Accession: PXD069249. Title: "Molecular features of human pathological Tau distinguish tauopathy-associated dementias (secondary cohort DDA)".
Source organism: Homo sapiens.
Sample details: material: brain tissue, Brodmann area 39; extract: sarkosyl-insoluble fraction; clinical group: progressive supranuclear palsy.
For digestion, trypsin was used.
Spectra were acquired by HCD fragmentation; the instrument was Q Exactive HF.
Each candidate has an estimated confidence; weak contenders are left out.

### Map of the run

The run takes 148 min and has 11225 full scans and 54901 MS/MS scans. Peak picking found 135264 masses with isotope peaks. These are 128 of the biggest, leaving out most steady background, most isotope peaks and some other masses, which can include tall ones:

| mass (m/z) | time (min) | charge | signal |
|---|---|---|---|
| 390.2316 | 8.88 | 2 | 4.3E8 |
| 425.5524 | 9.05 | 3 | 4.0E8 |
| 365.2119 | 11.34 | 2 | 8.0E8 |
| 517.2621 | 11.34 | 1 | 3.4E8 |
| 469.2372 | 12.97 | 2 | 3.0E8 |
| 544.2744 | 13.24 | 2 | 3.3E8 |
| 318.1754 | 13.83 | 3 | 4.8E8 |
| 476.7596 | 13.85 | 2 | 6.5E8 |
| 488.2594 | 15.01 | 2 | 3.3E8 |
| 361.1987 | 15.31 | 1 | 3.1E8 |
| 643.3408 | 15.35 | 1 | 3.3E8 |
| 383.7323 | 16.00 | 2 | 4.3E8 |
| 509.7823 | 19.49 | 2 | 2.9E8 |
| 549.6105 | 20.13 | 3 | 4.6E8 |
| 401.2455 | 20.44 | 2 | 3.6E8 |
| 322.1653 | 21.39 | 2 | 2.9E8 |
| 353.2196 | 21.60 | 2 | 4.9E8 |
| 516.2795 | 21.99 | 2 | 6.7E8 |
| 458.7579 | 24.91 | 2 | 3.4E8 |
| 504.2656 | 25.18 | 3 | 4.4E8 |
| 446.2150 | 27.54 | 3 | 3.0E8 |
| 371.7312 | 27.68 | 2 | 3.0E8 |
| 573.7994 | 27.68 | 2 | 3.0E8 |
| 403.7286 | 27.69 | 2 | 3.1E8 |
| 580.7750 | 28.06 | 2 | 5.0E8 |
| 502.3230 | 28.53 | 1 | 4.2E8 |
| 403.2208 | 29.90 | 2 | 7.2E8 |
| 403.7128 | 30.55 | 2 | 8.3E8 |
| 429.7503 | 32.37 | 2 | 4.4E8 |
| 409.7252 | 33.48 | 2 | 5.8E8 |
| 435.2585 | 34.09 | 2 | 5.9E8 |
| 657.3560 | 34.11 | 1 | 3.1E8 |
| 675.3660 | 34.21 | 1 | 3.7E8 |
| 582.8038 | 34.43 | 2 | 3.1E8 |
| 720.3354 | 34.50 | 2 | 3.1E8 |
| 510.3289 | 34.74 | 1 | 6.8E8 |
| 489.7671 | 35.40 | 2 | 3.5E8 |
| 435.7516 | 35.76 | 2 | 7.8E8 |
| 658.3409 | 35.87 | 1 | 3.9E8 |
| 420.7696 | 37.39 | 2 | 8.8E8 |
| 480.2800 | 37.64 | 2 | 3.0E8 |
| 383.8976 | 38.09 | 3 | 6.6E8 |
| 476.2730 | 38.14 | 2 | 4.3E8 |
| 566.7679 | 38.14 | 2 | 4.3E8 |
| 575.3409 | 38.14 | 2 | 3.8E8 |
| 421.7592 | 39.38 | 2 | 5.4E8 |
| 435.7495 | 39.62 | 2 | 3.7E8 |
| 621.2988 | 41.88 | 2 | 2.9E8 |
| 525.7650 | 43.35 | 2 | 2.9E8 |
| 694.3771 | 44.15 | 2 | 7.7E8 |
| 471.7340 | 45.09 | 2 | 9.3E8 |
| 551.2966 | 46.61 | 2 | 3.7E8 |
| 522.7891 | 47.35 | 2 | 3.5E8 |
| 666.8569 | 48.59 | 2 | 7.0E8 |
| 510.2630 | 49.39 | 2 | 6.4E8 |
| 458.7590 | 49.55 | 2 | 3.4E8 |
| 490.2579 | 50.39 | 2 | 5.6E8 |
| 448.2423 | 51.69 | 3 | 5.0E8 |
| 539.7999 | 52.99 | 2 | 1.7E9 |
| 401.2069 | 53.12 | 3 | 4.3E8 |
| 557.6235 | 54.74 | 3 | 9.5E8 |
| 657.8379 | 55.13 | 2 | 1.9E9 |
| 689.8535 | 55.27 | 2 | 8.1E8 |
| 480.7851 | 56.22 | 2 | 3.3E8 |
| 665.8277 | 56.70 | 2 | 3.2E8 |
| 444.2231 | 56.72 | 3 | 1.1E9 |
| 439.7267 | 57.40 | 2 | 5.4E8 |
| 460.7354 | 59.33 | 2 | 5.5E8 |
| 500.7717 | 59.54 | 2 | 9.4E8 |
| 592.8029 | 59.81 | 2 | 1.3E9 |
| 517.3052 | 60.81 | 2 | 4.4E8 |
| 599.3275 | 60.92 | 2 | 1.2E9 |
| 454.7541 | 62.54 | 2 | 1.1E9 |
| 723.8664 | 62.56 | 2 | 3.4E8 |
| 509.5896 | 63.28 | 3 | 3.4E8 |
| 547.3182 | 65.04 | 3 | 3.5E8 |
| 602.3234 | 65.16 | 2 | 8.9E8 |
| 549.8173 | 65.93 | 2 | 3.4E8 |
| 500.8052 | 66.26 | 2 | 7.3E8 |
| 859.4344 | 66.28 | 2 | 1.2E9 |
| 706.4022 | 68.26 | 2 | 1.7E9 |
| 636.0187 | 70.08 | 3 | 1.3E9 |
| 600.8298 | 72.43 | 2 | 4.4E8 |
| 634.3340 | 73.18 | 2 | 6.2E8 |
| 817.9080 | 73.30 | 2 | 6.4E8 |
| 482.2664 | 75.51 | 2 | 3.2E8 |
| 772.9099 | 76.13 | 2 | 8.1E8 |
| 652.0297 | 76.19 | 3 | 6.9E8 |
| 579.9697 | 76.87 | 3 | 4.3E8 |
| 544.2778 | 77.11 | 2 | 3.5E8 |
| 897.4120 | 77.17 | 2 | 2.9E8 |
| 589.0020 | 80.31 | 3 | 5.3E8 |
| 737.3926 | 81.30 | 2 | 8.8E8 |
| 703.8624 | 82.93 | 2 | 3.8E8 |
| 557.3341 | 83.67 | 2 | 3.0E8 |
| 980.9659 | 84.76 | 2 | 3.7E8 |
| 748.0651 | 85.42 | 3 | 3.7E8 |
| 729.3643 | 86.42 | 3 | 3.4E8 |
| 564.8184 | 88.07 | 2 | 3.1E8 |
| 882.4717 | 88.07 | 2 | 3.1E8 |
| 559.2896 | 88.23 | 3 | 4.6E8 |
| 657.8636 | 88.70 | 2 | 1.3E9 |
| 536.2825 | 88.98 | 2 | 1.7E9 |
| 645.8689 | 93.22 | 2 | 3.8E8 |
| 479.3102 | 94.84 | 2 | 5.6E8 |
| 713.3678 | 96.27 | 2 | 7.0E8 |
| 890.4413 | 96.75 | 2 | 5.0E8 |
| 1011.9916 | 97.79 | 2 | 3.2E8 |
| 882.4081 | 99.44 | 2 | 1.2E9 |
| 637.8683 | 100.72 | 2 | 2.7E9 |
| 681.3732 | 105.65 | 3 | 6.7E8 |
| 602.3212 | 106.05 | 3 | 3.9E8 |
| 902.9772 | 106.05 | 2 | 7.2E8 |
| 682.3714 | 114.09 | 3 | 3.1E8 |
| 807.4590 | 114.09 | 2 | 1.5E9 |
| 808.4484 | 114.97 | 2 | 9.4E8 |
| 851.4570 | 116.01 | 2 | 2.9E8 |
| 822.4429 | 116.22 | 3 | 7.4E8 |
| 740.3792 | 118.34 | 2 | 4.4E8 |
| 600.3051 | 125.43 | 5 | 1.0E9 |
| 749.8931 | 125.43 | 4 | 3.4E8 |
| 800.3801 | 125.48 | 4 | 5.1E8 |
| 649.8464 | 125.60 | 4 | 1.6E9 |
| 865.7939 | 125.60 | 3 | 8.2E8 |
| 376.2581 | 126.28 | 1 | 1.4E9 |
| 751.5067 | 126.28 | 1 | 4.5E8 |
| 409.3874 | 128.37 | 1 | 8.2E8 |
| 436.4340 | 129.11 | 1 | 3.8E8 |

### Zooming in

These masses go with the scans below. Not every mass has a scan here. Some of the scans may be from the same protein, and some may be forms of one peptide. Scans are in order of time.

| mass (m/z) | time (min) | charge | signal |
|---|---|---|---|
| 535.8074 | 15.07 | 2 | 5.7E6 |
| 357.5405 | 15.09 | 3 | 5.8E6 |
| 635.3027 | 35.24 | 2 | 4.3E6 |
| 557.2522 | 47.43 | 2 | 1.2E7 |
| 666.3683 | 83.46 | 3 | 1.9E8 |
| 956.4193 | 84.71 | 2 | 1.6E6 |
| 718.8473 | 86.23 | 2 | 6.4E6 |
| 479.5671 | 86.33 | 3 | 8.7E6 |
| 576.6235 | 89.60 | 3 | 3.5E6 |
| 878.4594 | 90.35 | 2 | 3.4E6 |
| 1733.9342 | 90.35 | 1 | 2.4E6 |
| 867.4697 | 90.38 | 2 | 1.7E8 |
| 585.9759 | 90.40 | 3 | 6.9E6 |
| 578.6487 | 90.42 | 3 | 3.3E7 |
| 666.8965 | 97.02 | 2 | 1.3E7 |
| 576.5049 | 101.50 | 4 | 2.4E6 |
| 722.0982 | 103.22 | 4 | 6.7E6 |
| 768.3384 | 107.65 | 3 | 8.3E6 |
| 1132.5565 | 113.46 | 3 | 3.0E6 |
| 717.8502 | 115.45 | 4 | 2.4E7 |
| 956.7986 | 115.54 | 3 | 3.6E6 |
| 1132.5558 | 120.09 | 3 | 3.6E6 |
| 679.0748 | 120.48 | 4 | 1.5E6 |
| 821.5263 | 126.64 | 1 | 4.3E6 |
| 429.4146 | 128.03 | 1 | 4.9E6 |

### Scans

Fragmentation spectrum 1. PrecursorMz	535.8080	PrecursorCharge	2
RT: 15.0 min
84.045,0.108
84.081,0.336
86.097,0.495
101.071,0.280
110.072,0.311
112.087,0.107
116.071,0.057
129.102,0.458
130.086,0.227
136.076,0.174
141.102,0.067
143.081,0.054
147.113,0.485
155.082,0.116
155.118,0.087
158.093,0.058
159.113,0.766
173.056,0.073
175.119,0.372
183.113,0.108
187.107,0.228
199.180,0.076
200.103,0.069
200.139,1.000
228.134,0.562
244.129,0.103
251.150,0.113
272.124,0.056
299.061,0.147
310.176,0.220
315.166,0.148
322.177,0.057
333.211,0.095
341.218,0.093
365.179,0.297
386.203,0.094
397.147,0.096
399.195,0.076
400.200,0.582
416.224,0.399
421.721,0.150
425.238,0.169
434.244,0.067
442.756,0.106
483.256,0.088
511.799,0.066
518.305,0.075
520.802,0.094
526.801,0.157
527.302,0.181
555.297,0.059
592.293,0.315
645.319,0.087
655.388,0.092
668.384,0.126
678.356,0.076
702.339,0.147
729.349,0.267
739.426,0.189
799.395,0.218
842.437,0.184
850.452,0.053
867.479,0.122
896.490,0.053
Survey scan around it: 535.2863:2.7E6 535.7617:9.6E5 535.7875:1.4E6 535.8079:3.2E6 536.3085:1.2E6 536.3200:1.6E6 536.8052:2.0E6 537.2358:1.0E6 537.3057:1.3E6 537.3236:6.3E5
Proposed peptides:
1. SVQALRPGSR, probability 99%
Annotation:
175.119 y1
416.224 y4
442.756 y8++
187.107 b2
315.166 b3
386.203 b4
655.388 b6
896.490 b9
158.093 y1-NH3
399.195 y4-NH3
555.297 y5-NH3
668.384 y6-NH3
739.426 y7-NH3
867.479 y8-NH3
434.244 y8-NH3++
159.113 a2
526.801 p-H2O++
84.045 immonium Q-NH3
86.097 immonium L/I
101.071 immonium Q
112.087 immonium R-NH3
527.302 p-H2O++ isotope

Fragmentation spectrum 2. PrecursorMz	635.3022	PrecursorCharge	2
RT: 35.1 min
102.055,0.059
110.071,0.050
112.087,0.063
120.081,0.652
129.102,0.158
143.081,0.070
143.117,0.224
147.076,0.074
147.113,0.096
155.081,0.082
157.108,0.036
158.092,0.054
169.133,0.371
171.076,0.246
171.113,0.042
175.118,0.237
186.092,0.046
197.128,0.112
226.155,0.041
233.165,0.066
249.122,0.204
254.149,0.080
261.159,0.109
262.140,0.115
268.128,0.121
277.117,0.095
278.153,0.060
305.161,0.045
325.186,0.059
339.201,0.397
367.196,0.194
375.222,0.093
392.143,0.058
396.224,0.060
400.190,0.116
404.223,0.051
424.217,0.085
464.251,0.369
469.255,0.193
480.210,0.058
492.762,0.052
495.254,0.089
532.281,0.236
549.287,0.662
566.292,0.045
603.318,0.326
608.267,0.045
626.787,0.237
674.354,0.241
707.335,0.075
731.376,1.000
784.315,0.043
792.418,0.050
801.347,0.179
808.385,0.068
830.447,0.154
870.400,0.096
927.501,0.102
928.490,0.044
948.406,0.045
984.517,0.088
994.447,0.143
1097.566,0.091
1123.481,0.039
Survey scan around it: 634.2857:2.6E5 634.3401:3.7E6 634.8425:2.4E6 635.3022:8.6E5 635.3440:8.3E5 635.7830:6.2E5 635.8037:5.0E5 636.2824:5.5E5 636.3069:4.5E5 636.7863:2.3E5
Proposed peptides:
1. RQN[Deamidated]GQTDFFR, probability 45%
Annotation:
175.118 y1
469.255 y3
870.400 y7
400.190 b3
801.347 b7
948.406 b8
157.108 y1-H2O
158.092 y1-NH3
305.161 y2-NH3
784.315 b7-NH3
626.787 p-NH3++
112.087 immonium R-NH3
120.081 immonium F

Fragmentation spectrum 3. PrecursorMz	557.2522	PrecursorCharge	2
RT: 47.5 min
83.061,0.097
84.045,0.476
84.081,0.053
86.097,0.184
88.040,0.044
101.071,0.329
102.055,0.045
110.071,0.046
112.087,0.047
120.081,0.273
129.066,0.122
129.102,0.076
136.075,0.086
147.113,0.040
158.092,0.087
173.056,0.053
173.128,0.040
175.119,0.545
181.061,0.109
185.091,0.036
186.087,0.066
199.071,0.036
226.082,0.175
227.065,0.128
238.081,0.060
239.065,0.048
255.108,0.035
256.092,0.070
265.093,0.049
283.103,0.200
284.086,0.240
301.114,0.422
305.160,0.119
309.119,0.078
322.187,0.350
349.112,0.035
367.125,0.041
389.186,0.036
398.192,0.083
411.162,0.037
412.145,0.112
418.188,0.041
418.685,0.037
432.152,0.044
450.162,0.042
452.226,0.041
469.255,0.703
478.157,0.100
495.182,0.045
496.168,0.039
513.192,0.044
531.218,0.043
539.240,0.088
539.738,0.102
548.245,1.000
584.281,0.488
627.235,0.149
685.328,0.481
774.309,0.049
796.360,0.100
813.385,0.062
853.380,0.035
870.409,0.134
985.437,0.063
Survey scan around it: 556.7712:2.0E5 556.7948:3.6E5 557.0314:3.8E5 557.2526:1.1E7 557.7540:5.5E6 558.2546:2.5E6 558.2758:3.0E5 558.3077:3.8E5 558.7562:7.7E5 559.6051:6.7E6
Proposed peptides:
1. QN[Deamidated]GQTDFFR, probability 99%
Annotation:
175.119 y1
322.187 y2
469.255 y3
584.281 y4
685.328 y5
813.385 y6
870.409 y7
985.437 y8
301.114 b3
158.092 y1-NH3
305.160 y2-NH3
452.226 y3-NH3
796.360 y6-NH3
398.192 y6-H2O++
853.380 y7-NH3
226.082 b2-H2O
227.065 b2-NH3
283.103 b3-H2O
284.086 b3-NH3
411.162 b4-H2O
412.145 b4-NH3
513.192 b5-NH3
627.235 b6-H2O
774.309 b7-H2O
101.071 a1
548.245 p-H2O++
173.056 N[Deamidated]G internal
186.087 GQ internal
84.045 immonium Q-NH3
88.040 immonium D
112.087 immonium R-NH3
120.081 immonium F

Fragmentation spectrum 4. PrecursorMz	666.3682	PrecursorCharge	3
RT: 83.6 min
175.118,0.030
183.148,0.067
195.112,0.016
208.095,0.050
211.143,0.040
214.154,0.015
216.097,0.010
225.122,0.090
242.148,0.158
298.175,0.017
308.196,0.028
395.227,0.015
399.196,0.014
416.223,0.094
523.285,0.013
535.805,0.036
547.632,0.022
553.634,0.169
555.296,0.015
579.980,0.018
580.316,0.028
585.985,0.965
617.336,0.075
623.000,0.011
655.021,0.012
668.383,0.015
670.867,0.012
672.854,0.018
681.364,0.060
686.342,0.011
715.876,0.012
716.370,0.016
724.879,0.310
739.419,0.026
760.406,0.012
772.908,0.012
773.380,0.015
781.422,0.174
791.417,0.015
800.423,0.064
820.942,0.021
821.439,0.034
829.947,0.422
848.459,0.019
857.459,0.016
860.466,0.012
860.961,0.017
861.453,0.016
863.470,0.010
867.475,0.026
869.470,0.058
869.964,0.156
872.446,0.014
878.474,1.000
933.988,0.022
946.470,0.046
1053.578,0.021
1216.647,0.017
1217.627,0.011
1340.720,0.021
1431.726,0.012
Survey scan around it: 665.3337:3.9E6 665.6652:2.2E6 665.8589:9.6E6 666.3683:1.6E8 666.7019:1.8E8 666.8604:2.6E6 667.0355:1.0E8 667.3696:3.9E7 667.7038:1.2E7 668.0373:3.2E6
Proposed peptides:
1. LQPPLSQYSVQALRPGSR, probability 99%
Annotation:
175.118 y1
416.223 y4
535.805 y10++
617.336 y11++
681.364 y12++
724.879 y13++
781.422 y14++
829.947 y15++
553.634 y15+++
878.474 y16++
585.985 y16+++
242.148 b2
399.196 y4-NH3
555.296 y5-NH3
668.383 y6-NH3
739.419 y7-NH3
867.475 y8-NH3
1053.578 y10-NH3
1216.647 y11-NH3
672.854 y12-NH3++
1431.726 y13-NH3
715.876 y13-H2O++
716.370 y13-NH3++
772.908 y14-NH3++
820.942 y15-H2O++
821.439 y15-NH3++
869.470 y16-H2O++
869.964 y16-NH3++
933.988 y17-NH3++
225.122 b2-NH3
214.154 a2
183.148 PL-CO internal
195.112 PP internal
211.143 PL internal
216.097 SQ internal
298.175 PLS internal
308.196 PPL internal
395.227 PPLS internal
523.285 PPLSQ internal
686.342 PPLSQY internal

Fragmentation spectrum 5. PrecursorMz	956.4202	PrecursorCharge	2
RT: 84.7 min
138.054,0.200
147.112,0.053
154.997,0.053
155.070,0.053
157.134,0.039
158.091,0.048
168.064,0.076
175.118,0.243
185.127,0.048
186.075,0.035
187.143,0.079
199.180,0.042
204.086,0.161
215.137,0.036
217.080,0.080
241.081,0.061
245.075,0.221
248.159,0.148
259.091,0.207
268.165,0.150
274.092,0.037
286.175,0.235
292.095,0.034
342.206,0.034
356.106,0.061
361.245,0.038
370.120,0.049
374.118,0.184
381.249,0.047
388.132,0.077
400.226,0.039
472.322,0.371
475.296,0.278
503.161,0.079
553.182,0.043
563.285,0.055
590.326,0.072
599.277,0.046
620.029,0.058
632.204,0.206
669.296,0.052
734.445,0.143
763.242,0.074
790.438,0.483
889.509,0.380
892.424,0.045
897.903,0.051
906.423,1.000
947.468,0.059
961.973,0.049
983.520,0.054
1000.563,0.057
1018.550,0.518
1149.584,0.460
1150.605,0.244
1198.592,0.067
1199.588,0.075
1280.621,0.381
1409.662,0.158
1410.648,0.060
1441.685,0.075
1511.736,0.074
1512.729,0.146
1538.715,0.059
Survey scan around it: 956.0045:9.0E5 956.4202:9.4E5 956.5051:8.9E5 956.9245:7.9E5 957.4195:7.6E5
Proposed peptides:
1. DEEEEMMEVSLDATKR, probability 99%
Annotation:
175.118 y1
475.296 y4
590.326 y5
790.438 y7
889.509 y8
1018.550 y9
1149.584 y10
1280.621 y11
1409.662 y12
1538.715 y13
245.075 b2
374.118 b3
503.161 b4
632.204 b5
763.242 b6
158.091 y1-NH3
356.106 b3-H2O
217.080 a2
241.081 EE-H2O internal
259.091 EE internal
370.120 EEE-H2O internal
388.132 EEE internal

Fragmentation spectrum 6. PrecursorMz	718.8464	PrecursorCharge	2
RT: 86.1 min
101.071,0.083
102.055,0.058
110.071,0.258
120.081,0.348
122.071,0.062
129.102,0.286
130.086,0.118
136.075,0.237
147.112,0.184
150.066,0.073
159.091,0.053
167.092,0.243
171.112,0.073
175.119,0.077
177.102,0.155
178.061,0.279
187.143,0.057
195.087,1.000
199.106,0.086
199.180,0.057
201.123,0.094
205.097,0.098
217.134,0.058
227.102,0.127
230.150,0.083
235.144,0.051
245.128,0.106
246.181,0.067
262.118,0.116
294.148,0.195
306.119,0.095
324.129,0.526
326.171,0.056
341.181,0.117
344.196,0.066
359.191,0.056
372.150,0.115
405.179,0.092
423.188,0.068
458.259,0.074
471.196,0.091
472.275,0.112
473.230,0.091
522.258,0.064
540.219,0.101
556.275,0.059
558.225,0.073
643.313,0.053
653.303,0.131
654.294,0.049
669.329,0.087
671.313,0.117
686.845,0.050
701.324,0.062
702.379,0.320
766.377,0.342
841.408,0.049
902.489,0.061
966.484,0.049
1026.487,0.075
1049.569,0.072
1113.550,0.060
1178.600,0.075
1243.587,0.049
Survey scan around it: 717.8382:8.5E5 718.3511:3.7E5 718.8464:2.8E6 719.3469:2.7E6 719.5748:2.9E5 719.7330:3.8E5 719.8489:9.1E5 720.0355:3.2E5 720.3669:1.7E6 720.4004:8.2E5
Proposed peptides:
1. GHEFSIPFVEM[Oxidation]K, probability 99%
Annotation:
147.112 y1
294.148 y2
423.188 y3
522.258 y4
669.329 y5
766.377 y6
966.484 y8
1113.550 y9
195.087 b2
324.129 b3
471.196 b4
558.225 b5
671.313 b6
129.102 y1-H2O
130.086 y1-NH3
230.150 y2-CH4SO
359.191 y3-CH4SO
405.179 y3-H2O
458.259 y4-CH4SO
702.379 y6-CH4SO
902.489 y8-CH4SO
1049.569 y9-CH4SO
1178.600 y10-CH4SO
306.119 b3-H2O
540.219 b5-H2O
653.303 b6-H2O
167.092 a2
686.845 p-CH4SO++
201.123 SI internal
217.134 PF-CO internal
245.128 PF internal
344.196 PFV internal
102.055 immonium E
110.071 immonium H
120.081 immonium F

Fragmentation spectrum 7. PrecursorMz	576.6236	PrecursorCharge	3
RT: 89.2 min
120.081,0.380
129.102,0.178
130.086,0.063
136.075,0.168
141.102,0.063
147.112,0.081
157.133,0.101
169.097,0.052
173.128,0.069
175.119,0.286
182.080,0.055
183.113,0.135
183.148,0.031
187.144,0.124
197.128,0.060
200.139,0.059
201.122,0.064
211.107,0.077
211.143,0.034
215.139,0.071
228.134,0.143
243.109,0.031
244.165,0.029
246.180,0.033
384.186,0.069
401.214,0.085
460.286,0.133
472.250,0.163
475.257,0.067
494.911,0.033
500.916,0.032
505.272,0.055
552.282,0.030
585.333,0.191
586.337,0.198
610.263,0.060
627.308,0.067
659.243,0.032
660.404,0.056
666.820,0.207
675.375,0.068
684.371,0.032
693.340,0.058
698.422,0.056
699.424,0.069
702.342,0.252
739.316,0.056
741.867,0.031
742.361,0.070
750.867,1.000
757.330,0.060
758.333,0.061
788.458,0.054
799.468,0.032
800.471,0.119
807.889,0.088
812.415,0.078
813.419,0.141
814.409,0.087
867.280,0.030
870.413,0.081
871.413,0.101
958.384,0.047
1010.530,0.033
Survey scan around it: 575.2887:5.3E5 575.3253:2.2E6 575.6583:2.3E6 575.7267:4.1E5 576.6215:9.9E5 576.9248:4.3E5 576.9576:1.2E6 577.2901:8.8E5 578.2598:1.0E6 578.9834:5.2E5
Proposed peptides:
1. LNPATEYEISLNSVR plus a sodium ion in place of a proton (+21.982 Da), site not determined, probability 90%
Annotation:
175.119 y1
475.257 y4
675.375 y6
788.458 y7
666.820 y11++
702.342 y12++
750.867 y13++
500.916 y13+++
807.889 y14++
228.134 b2
693.340 y12-H2O++
741.867 y13-H2O++
742.361 y13-NH3++
211.107 b2-NH3
200.139 a2
384.186 NPAT internal
136.075 immonium Y

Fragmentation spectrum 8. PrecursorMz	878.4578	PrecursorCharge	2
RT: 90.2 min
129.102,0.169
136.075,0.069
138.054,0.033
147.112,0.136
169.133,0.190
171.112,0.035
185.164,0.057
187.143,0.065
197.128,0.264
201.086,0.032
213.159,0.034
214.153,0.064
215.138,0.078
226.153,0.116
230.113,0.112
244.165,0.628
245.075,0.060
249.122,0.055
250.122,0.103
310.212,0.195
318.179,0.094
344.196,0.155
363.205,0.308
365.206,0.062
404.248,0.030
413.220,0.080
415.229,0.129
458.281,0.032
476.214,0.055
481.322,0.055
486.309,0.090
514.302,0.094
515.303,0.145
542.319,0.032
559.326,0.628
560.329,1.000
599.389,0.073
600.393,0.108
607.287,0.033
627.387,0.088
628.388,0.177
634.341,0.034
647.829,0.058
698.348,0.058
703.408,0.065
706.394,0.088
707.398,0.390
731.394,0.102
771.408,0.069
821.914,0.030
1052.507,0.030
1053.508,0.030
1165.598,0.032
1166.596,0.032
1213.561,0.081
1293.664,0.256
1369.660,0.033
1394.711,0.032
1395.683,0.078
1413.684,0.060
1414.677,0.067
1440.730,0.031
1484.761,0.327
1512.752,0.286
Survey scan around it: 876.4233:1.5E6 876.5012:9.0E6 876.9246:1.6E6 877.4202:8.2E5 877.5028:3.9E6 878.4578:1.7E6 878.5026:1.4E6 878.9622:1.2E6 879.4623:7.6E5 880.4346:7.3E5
Proposed peptides:
1. ITFTPSSGIASEVTVPK, carrying a sodium ion in place of a proton (+21.982 Da) at an undetermined site, probability 90%
Annotation:
147.112 y1
244.165 y2
1293.664 y13
1394.711 y14
821.914 y16++
215.138 b2
1213.561 b12
1413.684 b14
1512.752 b15
129.102 y1-H2O
226.153 y2-H2O
197.128 b2-H2O
344.196 b3-H2O
1395.683 b14-H2O
187.143 a2
1484.761 a15
1414.677 b14 isotope

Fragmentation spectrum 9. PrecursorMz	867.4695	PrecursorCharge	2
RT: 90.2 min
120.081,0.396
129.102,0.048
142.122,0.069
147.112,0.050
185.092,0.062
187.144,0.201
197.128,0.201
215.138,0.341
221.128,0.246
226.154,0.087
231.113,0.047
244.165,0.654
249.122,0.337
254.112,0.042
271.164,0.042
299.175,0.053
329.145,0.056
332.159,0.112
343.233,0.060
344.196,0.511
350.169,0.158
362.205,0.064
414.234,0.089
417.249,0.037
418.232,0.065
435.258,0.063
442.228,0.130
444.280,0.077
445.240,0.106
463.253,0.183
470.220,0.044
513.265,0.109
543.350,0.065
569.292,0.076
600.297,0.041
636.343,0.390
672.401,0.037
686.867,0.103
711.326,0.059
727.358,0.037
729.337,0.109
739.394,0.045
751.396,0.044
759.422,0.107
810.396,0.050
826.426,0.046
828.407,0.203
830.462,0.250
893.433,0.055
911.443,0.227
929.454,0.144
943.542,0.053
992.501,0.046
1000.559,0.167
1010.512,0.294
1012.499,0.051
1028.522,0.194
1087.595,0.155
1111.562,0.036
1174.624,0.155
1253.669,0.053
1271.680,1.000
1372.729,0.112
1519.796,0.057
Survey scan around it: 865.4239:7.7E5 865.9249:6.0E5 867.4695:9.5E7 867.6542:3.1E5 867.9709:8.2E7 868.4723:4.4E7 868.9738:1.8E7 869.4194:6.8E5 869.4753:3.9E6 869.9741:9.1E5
Compared with scan 8, this peptide measures about 21.98 Da lighter. Recurring here: that scan's b2, y1 and y2. Shifted by that mass: that scan's y13 to 1271.680, y14 to 1372.729.
Proposed peptides:
1. ITFTPSSGIASEVTVPK, probability 99%
Annotation:
147.112 y1
244.165 y2
343.233 y3
444.280 y4
543.350 y5
759.422 y7
830.462 y8
943.542 y9
1000.559 y10
1087.595 y11
1174.624 y12
1271.680 y13
636.343 y13++
1372.729 y14
686.867 y14++
1519.796 y15
215.138 b2
362.205 b3
463.253 b4
129.102 y1-H2O
226.154 y2-H2O
1253.669 y13-H2O
751.396 y15-H2O++
197.128 b2-H2O
344.196 b3-H2O
445.240 b4-H2O
187.144 a2
435.258 a4
185.092 PS internal
221.128 TF-CO internal
231.113 TF-H2O internal
249.122 TF internal
329.145 PSSG internal
332.159 TFT-H2O internal
350.169 TFT internal
442.228 PSSGI internal
513.265 PSSGIA internal
120.081 immonium F

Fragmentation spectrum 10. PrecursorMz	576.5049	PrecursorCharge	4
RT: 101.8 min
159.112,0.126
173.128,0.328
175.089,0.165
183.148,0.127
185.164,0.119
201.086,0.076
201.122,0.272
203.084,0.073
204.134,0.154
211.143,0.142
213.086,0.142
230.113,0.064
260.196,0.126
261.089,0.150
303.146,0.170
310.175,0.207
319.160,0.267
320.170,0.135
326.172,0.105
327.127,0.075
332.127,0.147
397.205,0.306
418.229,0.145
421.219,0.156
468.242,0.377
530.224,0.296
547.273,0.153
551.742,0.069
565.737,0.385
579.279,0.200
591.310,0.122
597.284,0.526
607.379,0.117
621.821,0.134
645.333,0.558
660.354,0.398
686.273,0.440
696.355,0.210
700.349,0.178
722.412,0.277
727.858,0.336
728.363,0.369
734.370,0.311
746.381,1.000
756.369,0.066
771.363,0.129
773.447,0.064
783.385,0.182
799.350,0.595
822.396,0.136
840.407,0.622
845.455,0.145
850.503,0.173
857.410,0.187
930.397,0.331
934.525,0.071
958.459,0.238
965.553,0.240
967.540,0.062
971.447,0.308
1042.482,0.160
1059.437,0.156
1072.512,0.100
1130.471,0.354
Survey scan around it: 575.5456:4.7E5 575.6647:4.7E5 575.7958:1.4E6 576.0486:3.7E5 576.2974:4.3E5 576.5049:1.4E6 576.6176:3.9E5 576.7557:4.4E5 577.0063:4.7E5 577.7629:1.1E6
Proposed peptides:
1. ASSHSTDLMEAMAMGSVEASYK, probability 99%
Annotation:
310.175 y2
397.205 y3
468.242 y4
597.284 y5
696.355 y6
783.385 y7
840.407 y8
971.447 y9
1042.482 y10
686.273 b7
799.350 b8
930.397 b9
1059.437 b10
530.224 b10++
1130.471 b11
565.737 b11++
579.279 y5-H2O
822.396 y8-H2O
771.363 a8
332.127 MEA internal

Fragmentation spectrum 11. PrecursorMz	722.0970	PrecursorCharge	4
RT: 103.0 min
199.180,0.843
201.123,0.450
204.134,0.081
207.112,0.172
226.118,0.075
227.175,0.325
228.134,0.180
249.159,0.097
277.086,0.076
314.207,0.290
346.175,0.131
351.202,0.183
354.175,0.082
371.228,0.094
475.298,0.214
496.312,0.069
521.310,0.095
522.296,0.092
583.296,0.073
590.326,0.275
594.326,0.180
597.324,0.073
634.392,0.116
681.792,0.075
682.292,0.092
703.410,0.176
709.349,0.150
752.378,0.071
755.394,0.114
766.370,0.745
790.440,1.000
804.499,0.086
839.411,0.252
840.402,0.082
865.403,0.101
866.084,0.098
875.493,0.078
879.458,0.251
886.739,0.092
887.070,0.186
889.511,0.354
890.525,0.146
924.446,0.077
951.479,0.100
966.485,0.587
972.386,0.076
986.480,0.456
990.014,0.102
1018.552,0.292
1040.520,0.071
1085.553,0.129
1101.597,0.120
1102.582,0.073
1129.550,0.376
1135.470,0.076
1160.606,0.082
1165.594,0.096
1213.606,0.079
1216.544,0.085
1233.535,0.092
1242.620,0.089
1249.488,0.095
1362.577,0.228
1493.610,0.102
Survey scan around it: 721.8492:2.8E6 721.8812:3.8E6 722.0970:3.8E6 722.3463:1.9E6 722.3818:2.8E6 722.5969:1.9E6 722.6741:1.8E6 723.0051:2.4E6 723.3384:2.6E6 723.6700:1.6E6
Proposed peptides:
1. LILNYSPRDEEEEMM[Oxidation]EVSLDATKR as its M+1 isotope, probability 75%
2. LILN[Deamidated]YSPRDEEEEMM[Oxidation]EVSLDATKR, probability 10%
Annotation under the best match:
475.298 y4
590.326 y5
703.410 y6
790.440 y7
889.511 y8
1018.552 y9
1165.594 y10
583.296 y10++
886.739 y22+++
227.175 b2
1101.597 y10-CH4SO
199.180 a2
887.070 y22+++ isotope

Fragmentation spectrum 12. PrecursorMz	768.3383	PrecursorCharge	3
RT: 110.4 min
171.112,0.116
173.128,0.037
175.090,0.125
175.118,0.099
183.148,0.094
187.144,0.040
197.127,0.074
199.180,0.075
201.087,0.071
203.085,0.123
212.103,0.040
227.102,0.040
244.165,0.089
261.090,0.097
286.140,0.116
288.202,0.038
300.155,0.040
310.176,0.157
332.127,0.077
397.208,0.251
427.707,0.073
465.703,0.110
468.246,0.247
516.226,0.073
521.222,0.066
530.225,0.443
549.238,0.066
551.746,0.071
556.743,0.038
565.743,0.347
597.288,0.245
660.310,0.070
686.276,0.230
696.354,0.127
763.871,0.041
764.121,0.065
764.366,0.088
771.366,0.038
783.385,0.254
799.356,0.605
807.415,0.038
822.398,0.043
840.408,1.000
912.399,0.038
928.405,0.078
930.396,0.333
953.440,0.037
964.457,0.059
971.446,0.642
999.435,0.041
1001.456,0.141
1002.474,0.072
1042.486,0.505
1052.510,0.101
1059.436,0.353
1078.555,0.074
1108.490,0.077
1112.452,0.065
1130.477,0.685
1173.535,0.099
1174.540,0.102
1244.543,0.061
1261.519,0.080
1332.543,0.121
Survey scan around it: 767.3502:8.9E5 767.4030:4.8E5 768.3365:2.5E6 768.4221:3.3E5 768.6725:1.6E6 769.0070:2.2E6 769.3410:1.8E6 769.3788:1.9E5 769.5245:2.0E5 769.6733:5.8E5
Same neutral mass as scan 10, at another charge, but 9 min later. The peaks in common include that scan's y3, y4, y5, y6, y7, y8, y9 and y10.
Proposed peptides:
1. ASSHSTDLMEAMAMGSVEASYK, probability 99%
Annotation:
310.176 y2
397.208 y3
468.246 y4
597.288 y5
696.354 y6
783.385 y7
840.408 y8
971.446 y9
1042.486 y10
1173.535 y11
686.276 b7
799.356 b8
930.396 b9
465.703 b9++
1059.436 b10
530.225 b10++
1130.477 b11
565.743 b11++
1261.519 b12
1332.543 b13
822.398 y8-H2O
953.440 y9-H2O
521.222 b10-H2O++
556.743 b11-H2O++
771.366 a8
175.090 AM-CO internal
201.087 EA internal
203.085 AM internal
261.090 ME internal
300.155 VEA internal
332.127 MEA internal
1174.540 y11 isotope

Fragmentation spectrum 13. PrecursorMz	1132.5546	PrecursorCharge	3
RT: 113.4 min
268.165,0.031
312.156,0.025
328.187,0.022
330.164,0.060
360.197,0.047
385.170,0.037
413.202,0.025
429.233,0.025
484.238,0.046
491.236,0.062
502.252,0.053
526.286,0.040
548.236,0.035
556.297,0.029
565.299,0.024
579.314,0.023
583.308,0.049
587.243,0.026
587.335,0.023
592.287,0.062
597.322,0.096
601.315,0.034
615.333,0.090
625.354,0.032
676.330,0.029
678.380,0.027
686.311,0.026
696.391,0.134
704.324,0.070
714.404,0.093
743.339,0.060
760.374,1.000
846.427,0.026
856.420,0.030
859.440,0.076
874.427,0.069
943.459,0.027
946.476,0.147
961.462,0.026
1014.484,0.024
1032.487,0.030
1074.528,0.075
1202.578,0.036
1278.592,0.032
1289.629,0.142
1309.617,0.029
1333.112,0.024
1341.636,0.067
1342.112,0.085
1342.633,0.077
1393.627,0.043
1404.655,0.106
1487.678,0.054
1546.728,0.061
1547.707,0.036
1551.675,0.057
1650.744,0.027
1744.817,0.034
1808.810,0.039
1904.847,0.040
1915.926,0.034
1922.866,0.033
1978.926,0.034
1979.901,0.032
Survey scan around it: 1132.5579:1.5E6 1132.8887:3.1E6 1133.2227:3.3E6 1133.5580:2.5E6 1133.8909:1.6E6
Proposed peptides:
1. ATLTDLVPGTEYGVGISAVM[Oxidation]N[Deamidated]SQQSVPATMNAR, probability 98%
Annotation:
360.197 y3
491.236 y4
592.287 y5
760.374 y7
859.440 y8
946.476 y9
1074.528 y10
1202.578 y11
1289.629 y12
1404.655 y13
1551.675 y14
1650.744 y15
1808.810 y17
961.462 y18++
1978.926 y19
1341.636 y26++
502.252 b5
615.333 b6
714.404 b7
743.339 y7-NH3
1487.678 y14-CH4SO
1744.817 y17-CH4SO
1904.847 y18-NH3
1309.617 y26-CH4SO++
1333.112 y26-NH3++
1546.728 y30-H2O++
268.165 b3-H2O
484.238 b5-H2O
597.322 b6-H2O
696.391 b7-H2O
587.335 a6
312.156 LTD-H2O internal
328.187 DLV internal
330.164 LTD internal
385.170 PGTE internal
429.233 TDLV internal
548.236 PGTEY internal

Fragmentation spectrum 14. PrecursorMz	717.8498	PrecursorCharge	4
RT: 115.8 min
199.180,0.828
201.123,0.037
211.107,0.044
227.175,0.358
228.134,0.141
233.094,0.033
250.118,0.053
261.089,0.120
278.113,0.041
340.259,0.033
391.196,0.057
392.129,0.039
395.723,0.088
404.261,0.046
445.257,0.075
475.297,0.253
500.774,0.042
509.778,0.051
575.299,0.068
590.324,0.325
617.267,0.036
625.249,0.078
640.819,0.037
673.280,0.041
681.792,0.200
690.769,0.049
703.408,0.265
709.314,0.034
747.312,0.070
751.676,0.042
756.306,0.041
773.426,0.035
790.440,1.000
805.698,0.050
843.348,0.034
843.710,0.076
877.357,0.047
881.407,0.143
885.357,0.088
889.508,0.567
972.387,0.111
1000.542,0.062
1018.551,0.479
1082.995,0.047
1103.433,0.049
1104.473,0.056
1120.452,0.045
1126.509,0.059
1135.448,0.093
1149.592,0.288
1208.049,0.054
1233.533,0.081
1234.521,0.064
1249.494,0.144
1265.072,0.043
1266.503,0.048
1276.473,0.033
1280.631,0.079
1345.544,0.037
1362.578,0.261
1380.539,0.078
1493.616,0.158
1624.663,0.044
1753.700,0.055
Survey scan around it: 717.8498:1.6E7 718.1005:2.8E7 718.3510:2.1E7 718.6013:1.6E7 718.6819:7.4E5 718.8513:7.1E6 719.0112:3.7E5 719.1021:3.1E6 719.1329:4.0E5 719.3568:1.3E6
Compared with scan 5, the neutral mass is about 956.54 Da heavier. Shared peaks include scan 5's y4, y5, y7, y8, y9, y10 and y11.
Proposed peptides:
1. LILNYSPRDEEEEMMEVSLDATKR, probability 99%
Annotation:
404.261 y3
475.297 y4
590.324 y5
703.408 y6
790.440 y7
395.723 y7++
889.508 y8
445.257 y8++
1018.551 y9
509.778 y9++
1149.592 y10
575.299 y10++
1280.631 y11
640.819 y11++
1082.995 y18++
1126.509 y19++
1208.049 y20++
805.698 y20+++
1265.072 y21++
843.710 y21+++
881.407 y22+++
227.175 b2
340.259 b3
1000.542 y9-H2O
500.774 y9-H2O++
199.180 a2
201.123 SL internal
228.134 LN internal
233.094 EM-CO internal
250.118 NY-CO internal
261.089 EM internal
278.113 NY internal
391.196 LNY internal
392.129 EMM internal

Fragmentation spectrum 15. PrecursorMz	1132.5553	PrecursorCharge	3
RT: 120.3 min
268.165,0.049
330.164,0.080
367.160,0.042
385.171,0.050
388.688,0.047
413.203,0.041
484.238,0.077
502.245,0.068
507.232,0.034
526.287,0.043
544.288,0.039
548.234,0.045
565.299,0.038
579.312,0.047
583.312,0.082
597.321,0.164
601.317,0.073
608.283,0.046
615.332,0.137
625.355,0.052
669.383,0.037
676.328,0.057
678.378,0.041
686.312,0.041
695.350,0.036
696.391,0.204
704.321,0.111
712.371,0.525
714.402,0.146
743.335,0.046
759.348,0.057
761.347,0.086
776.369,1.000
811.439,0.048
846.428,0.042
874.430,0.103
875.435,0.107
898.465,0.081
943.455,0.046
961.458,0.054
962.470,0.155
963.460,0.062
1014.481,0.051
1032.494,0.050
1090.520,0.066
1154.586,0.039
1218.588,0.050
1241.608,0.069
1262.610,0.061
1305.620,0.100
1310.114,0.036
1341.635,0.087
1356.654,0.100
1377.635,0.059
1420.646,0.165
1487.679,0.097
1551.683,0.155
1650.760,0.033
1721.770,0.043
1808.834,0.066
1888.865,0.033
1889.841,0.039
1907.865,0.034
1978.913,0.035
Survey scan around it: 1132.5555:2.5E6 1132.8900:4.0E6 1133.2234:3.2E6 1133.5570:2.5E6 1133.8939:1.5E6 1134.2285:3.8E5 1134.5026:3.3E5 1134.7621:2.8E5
Same precursor as scan 13, but 7 min later. A modification may sit on another residue here, which would move the fragments between the two sites. The peaks in common include scan 13's b6, b7, y14, y15, y17, y18++, y19 and y26++.
Proposed peptides:
1. ATLTDLVPGTEYGVGISAVMN[Deamidated]SQQSVPATM[Oxidation]NAR, probability 99%
Annotation:
507.232 y4
608.283 y5
776.369 y7
388.688 y7++
875.435 y8
962.470 y9
1090.520 y10
1218.588 y11
1305.620 y12
1420.646 y13
1551.683 y14
1650.760 y15
1721.770 y16
1808.834 y17
961.458 y18++
1978.913 y19
1341.635 y26++
502.245 b5
615.332 b6
714.402 b7
712.371 y7-CH4SO
759.348 y7-NH3
811.439 y8-CH4SO
1154.586 y11-CH4SO
1356.654 y13-CH4SO
1487.679 y14-CH4SO
268.165 b3-H2O
484.238 b5-H2O
597.321 b6-H2O
696.391 b7-H2O
330.164 LTD internal
385.171 PGTE internal
548.234 PGTEY internal

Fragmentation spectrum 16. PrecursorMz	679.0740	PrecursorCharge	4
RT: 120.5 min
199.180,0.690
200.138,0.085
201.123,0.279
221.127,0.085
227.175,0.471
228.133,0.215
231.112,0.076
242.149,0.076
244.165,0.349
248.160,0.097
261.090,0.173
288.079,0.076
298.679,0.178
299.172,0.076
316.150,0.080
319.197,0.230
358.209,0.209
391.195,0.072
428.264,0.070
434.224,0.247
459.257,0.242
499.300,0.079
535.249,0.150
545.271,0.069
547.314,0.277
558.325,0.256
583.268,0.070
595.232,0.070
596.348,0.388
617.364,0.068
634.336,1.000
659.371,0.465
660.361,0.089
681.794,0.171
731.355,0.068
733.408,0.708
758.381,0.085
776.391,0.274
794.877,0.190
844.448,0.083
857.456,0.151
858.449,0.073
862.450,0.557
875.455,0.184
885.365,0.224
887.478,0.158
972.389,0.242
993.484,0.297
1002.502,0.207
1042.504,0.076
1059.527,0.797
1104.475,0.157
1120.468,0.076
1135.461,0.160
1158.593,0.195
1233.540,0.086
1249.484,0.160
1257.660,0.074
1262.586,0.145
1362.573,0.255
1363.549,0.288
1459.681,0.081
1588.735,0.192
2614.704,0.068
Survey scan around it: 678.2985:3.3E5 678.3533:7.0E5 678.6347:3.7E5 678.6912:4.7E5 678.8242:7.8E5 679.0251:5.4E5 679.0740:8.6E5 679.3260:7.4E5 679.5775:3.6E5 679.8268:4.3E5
Proposed peptides:
1. LILNYSPRDEEEEMMEVSLDATK as its M+1 isotope, probability 99%
Annotation:
248.160 y2
319.197 y3
434.224 y4
634.336 y6
733.408 y7
862.450 y8
993.484 y9
227.175 b2
617.364 b5
1588.735 b13
794.877 b13++
844.448 y8-H2O
199.180 a2
316.150 EVS internal
391.195 LNY internal

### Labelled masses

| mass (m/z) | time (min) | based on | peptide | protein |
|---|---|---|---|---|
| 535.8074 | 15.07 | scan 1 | SVQALRPGSR | TNR |
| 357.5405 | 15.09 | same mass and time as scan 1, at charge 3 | SVQALRPGSR | TNR |
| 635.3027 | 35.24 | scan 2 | RQN[Deamidated]GQTDFFR (only a guess) | TNR, if the peptide is right |
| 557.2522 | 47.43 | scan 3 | QN[Deamidated]GQTDFFR | TNR |
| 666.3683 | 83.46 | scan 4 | LQPPLSQYSVQALRPGSR | TNR |
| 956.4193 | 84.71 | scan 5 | DEEEEMMEVSLDATKR | TNR |
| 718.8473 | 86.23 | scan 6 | GHEFSIPFVEM[Oxidation]K | TNR |
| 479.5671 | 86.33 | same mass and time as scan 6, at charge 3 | GHEFSIPFVEM[Oxidation]K | TNR |
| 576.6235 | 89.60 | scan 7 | LNPATEYEISLNSVR + a sodium ion in place of a proton (+21.982 Da) (site open) | TNR |
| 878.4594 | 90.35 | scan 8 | ITFTPSSGIASEVTVPK and a sodium ion in place of a proton (+21.982 Da), position not fixed by the fragments | TNR |
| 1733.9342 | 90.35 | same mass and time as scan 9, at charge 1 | ITFTPSSGIASEVTVPK | TNR |
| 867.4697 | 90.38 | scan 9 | ITFTPSSGIASEVTVPK | TNR |
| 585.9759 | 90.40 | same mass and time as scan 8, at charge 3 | ITFTPSSGIASEVTVPK + a sodium ion in place of a proton (+21.982 Da) (site open) | TNR |
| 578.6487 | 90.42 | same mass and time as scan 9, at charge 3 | ITFTPSSGIASEVTVPK | TNR |
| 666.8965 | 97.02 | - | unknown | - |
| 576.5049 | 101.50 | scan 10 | ASSHSTDLMEAMAMGSVEASYK | PKM |
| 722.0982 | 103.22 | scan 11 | LILNYSPRDEEEEMM[Oxidation]EVSLDATKR as its M+1 isotope (uncertain) | TNR |
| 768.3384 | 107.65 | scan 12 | ASSHSTDLMEAMAMGSVEASYK | PKM |
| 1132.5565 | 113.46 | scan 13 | ATLTDLVPGTEYGVGISAVM[Oxidation]N[Deamidated]SQQSVPATMNAR | TNR |
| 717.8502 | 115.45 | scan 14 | LILNYSPRDEEEEMMEVSLDATKR | TNR |
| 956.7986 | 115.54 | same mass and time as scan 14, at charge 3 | LILNYSPRDEEEEMMEVSLDATKR | TNR |
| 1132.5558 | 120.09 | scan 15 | ATLTDLVPGTEYGVGISAVMN[Deamidated]SQQSVPATM[Oxidation]NAR | TNR |
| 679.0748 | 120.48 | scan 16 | LILNYSPRDEEEEMMEVSLDATK as its M+1 isotope | TNR |
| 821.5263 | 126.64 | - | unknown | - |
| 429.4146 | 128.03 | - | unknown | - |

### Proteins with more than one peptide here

- Scans 1, 3, 4, 5, 6, 7, 8, 9, 11, 13, 14, 15 and 16: 10 peptides of Tenascin-R (TNR, Q92752). These scans cover residues 552-569, 651-683, 718-734, 804-827, 923-937, 1184-1192 and 1328-1339 of its 1358 residues. Scan 2 may belong here too.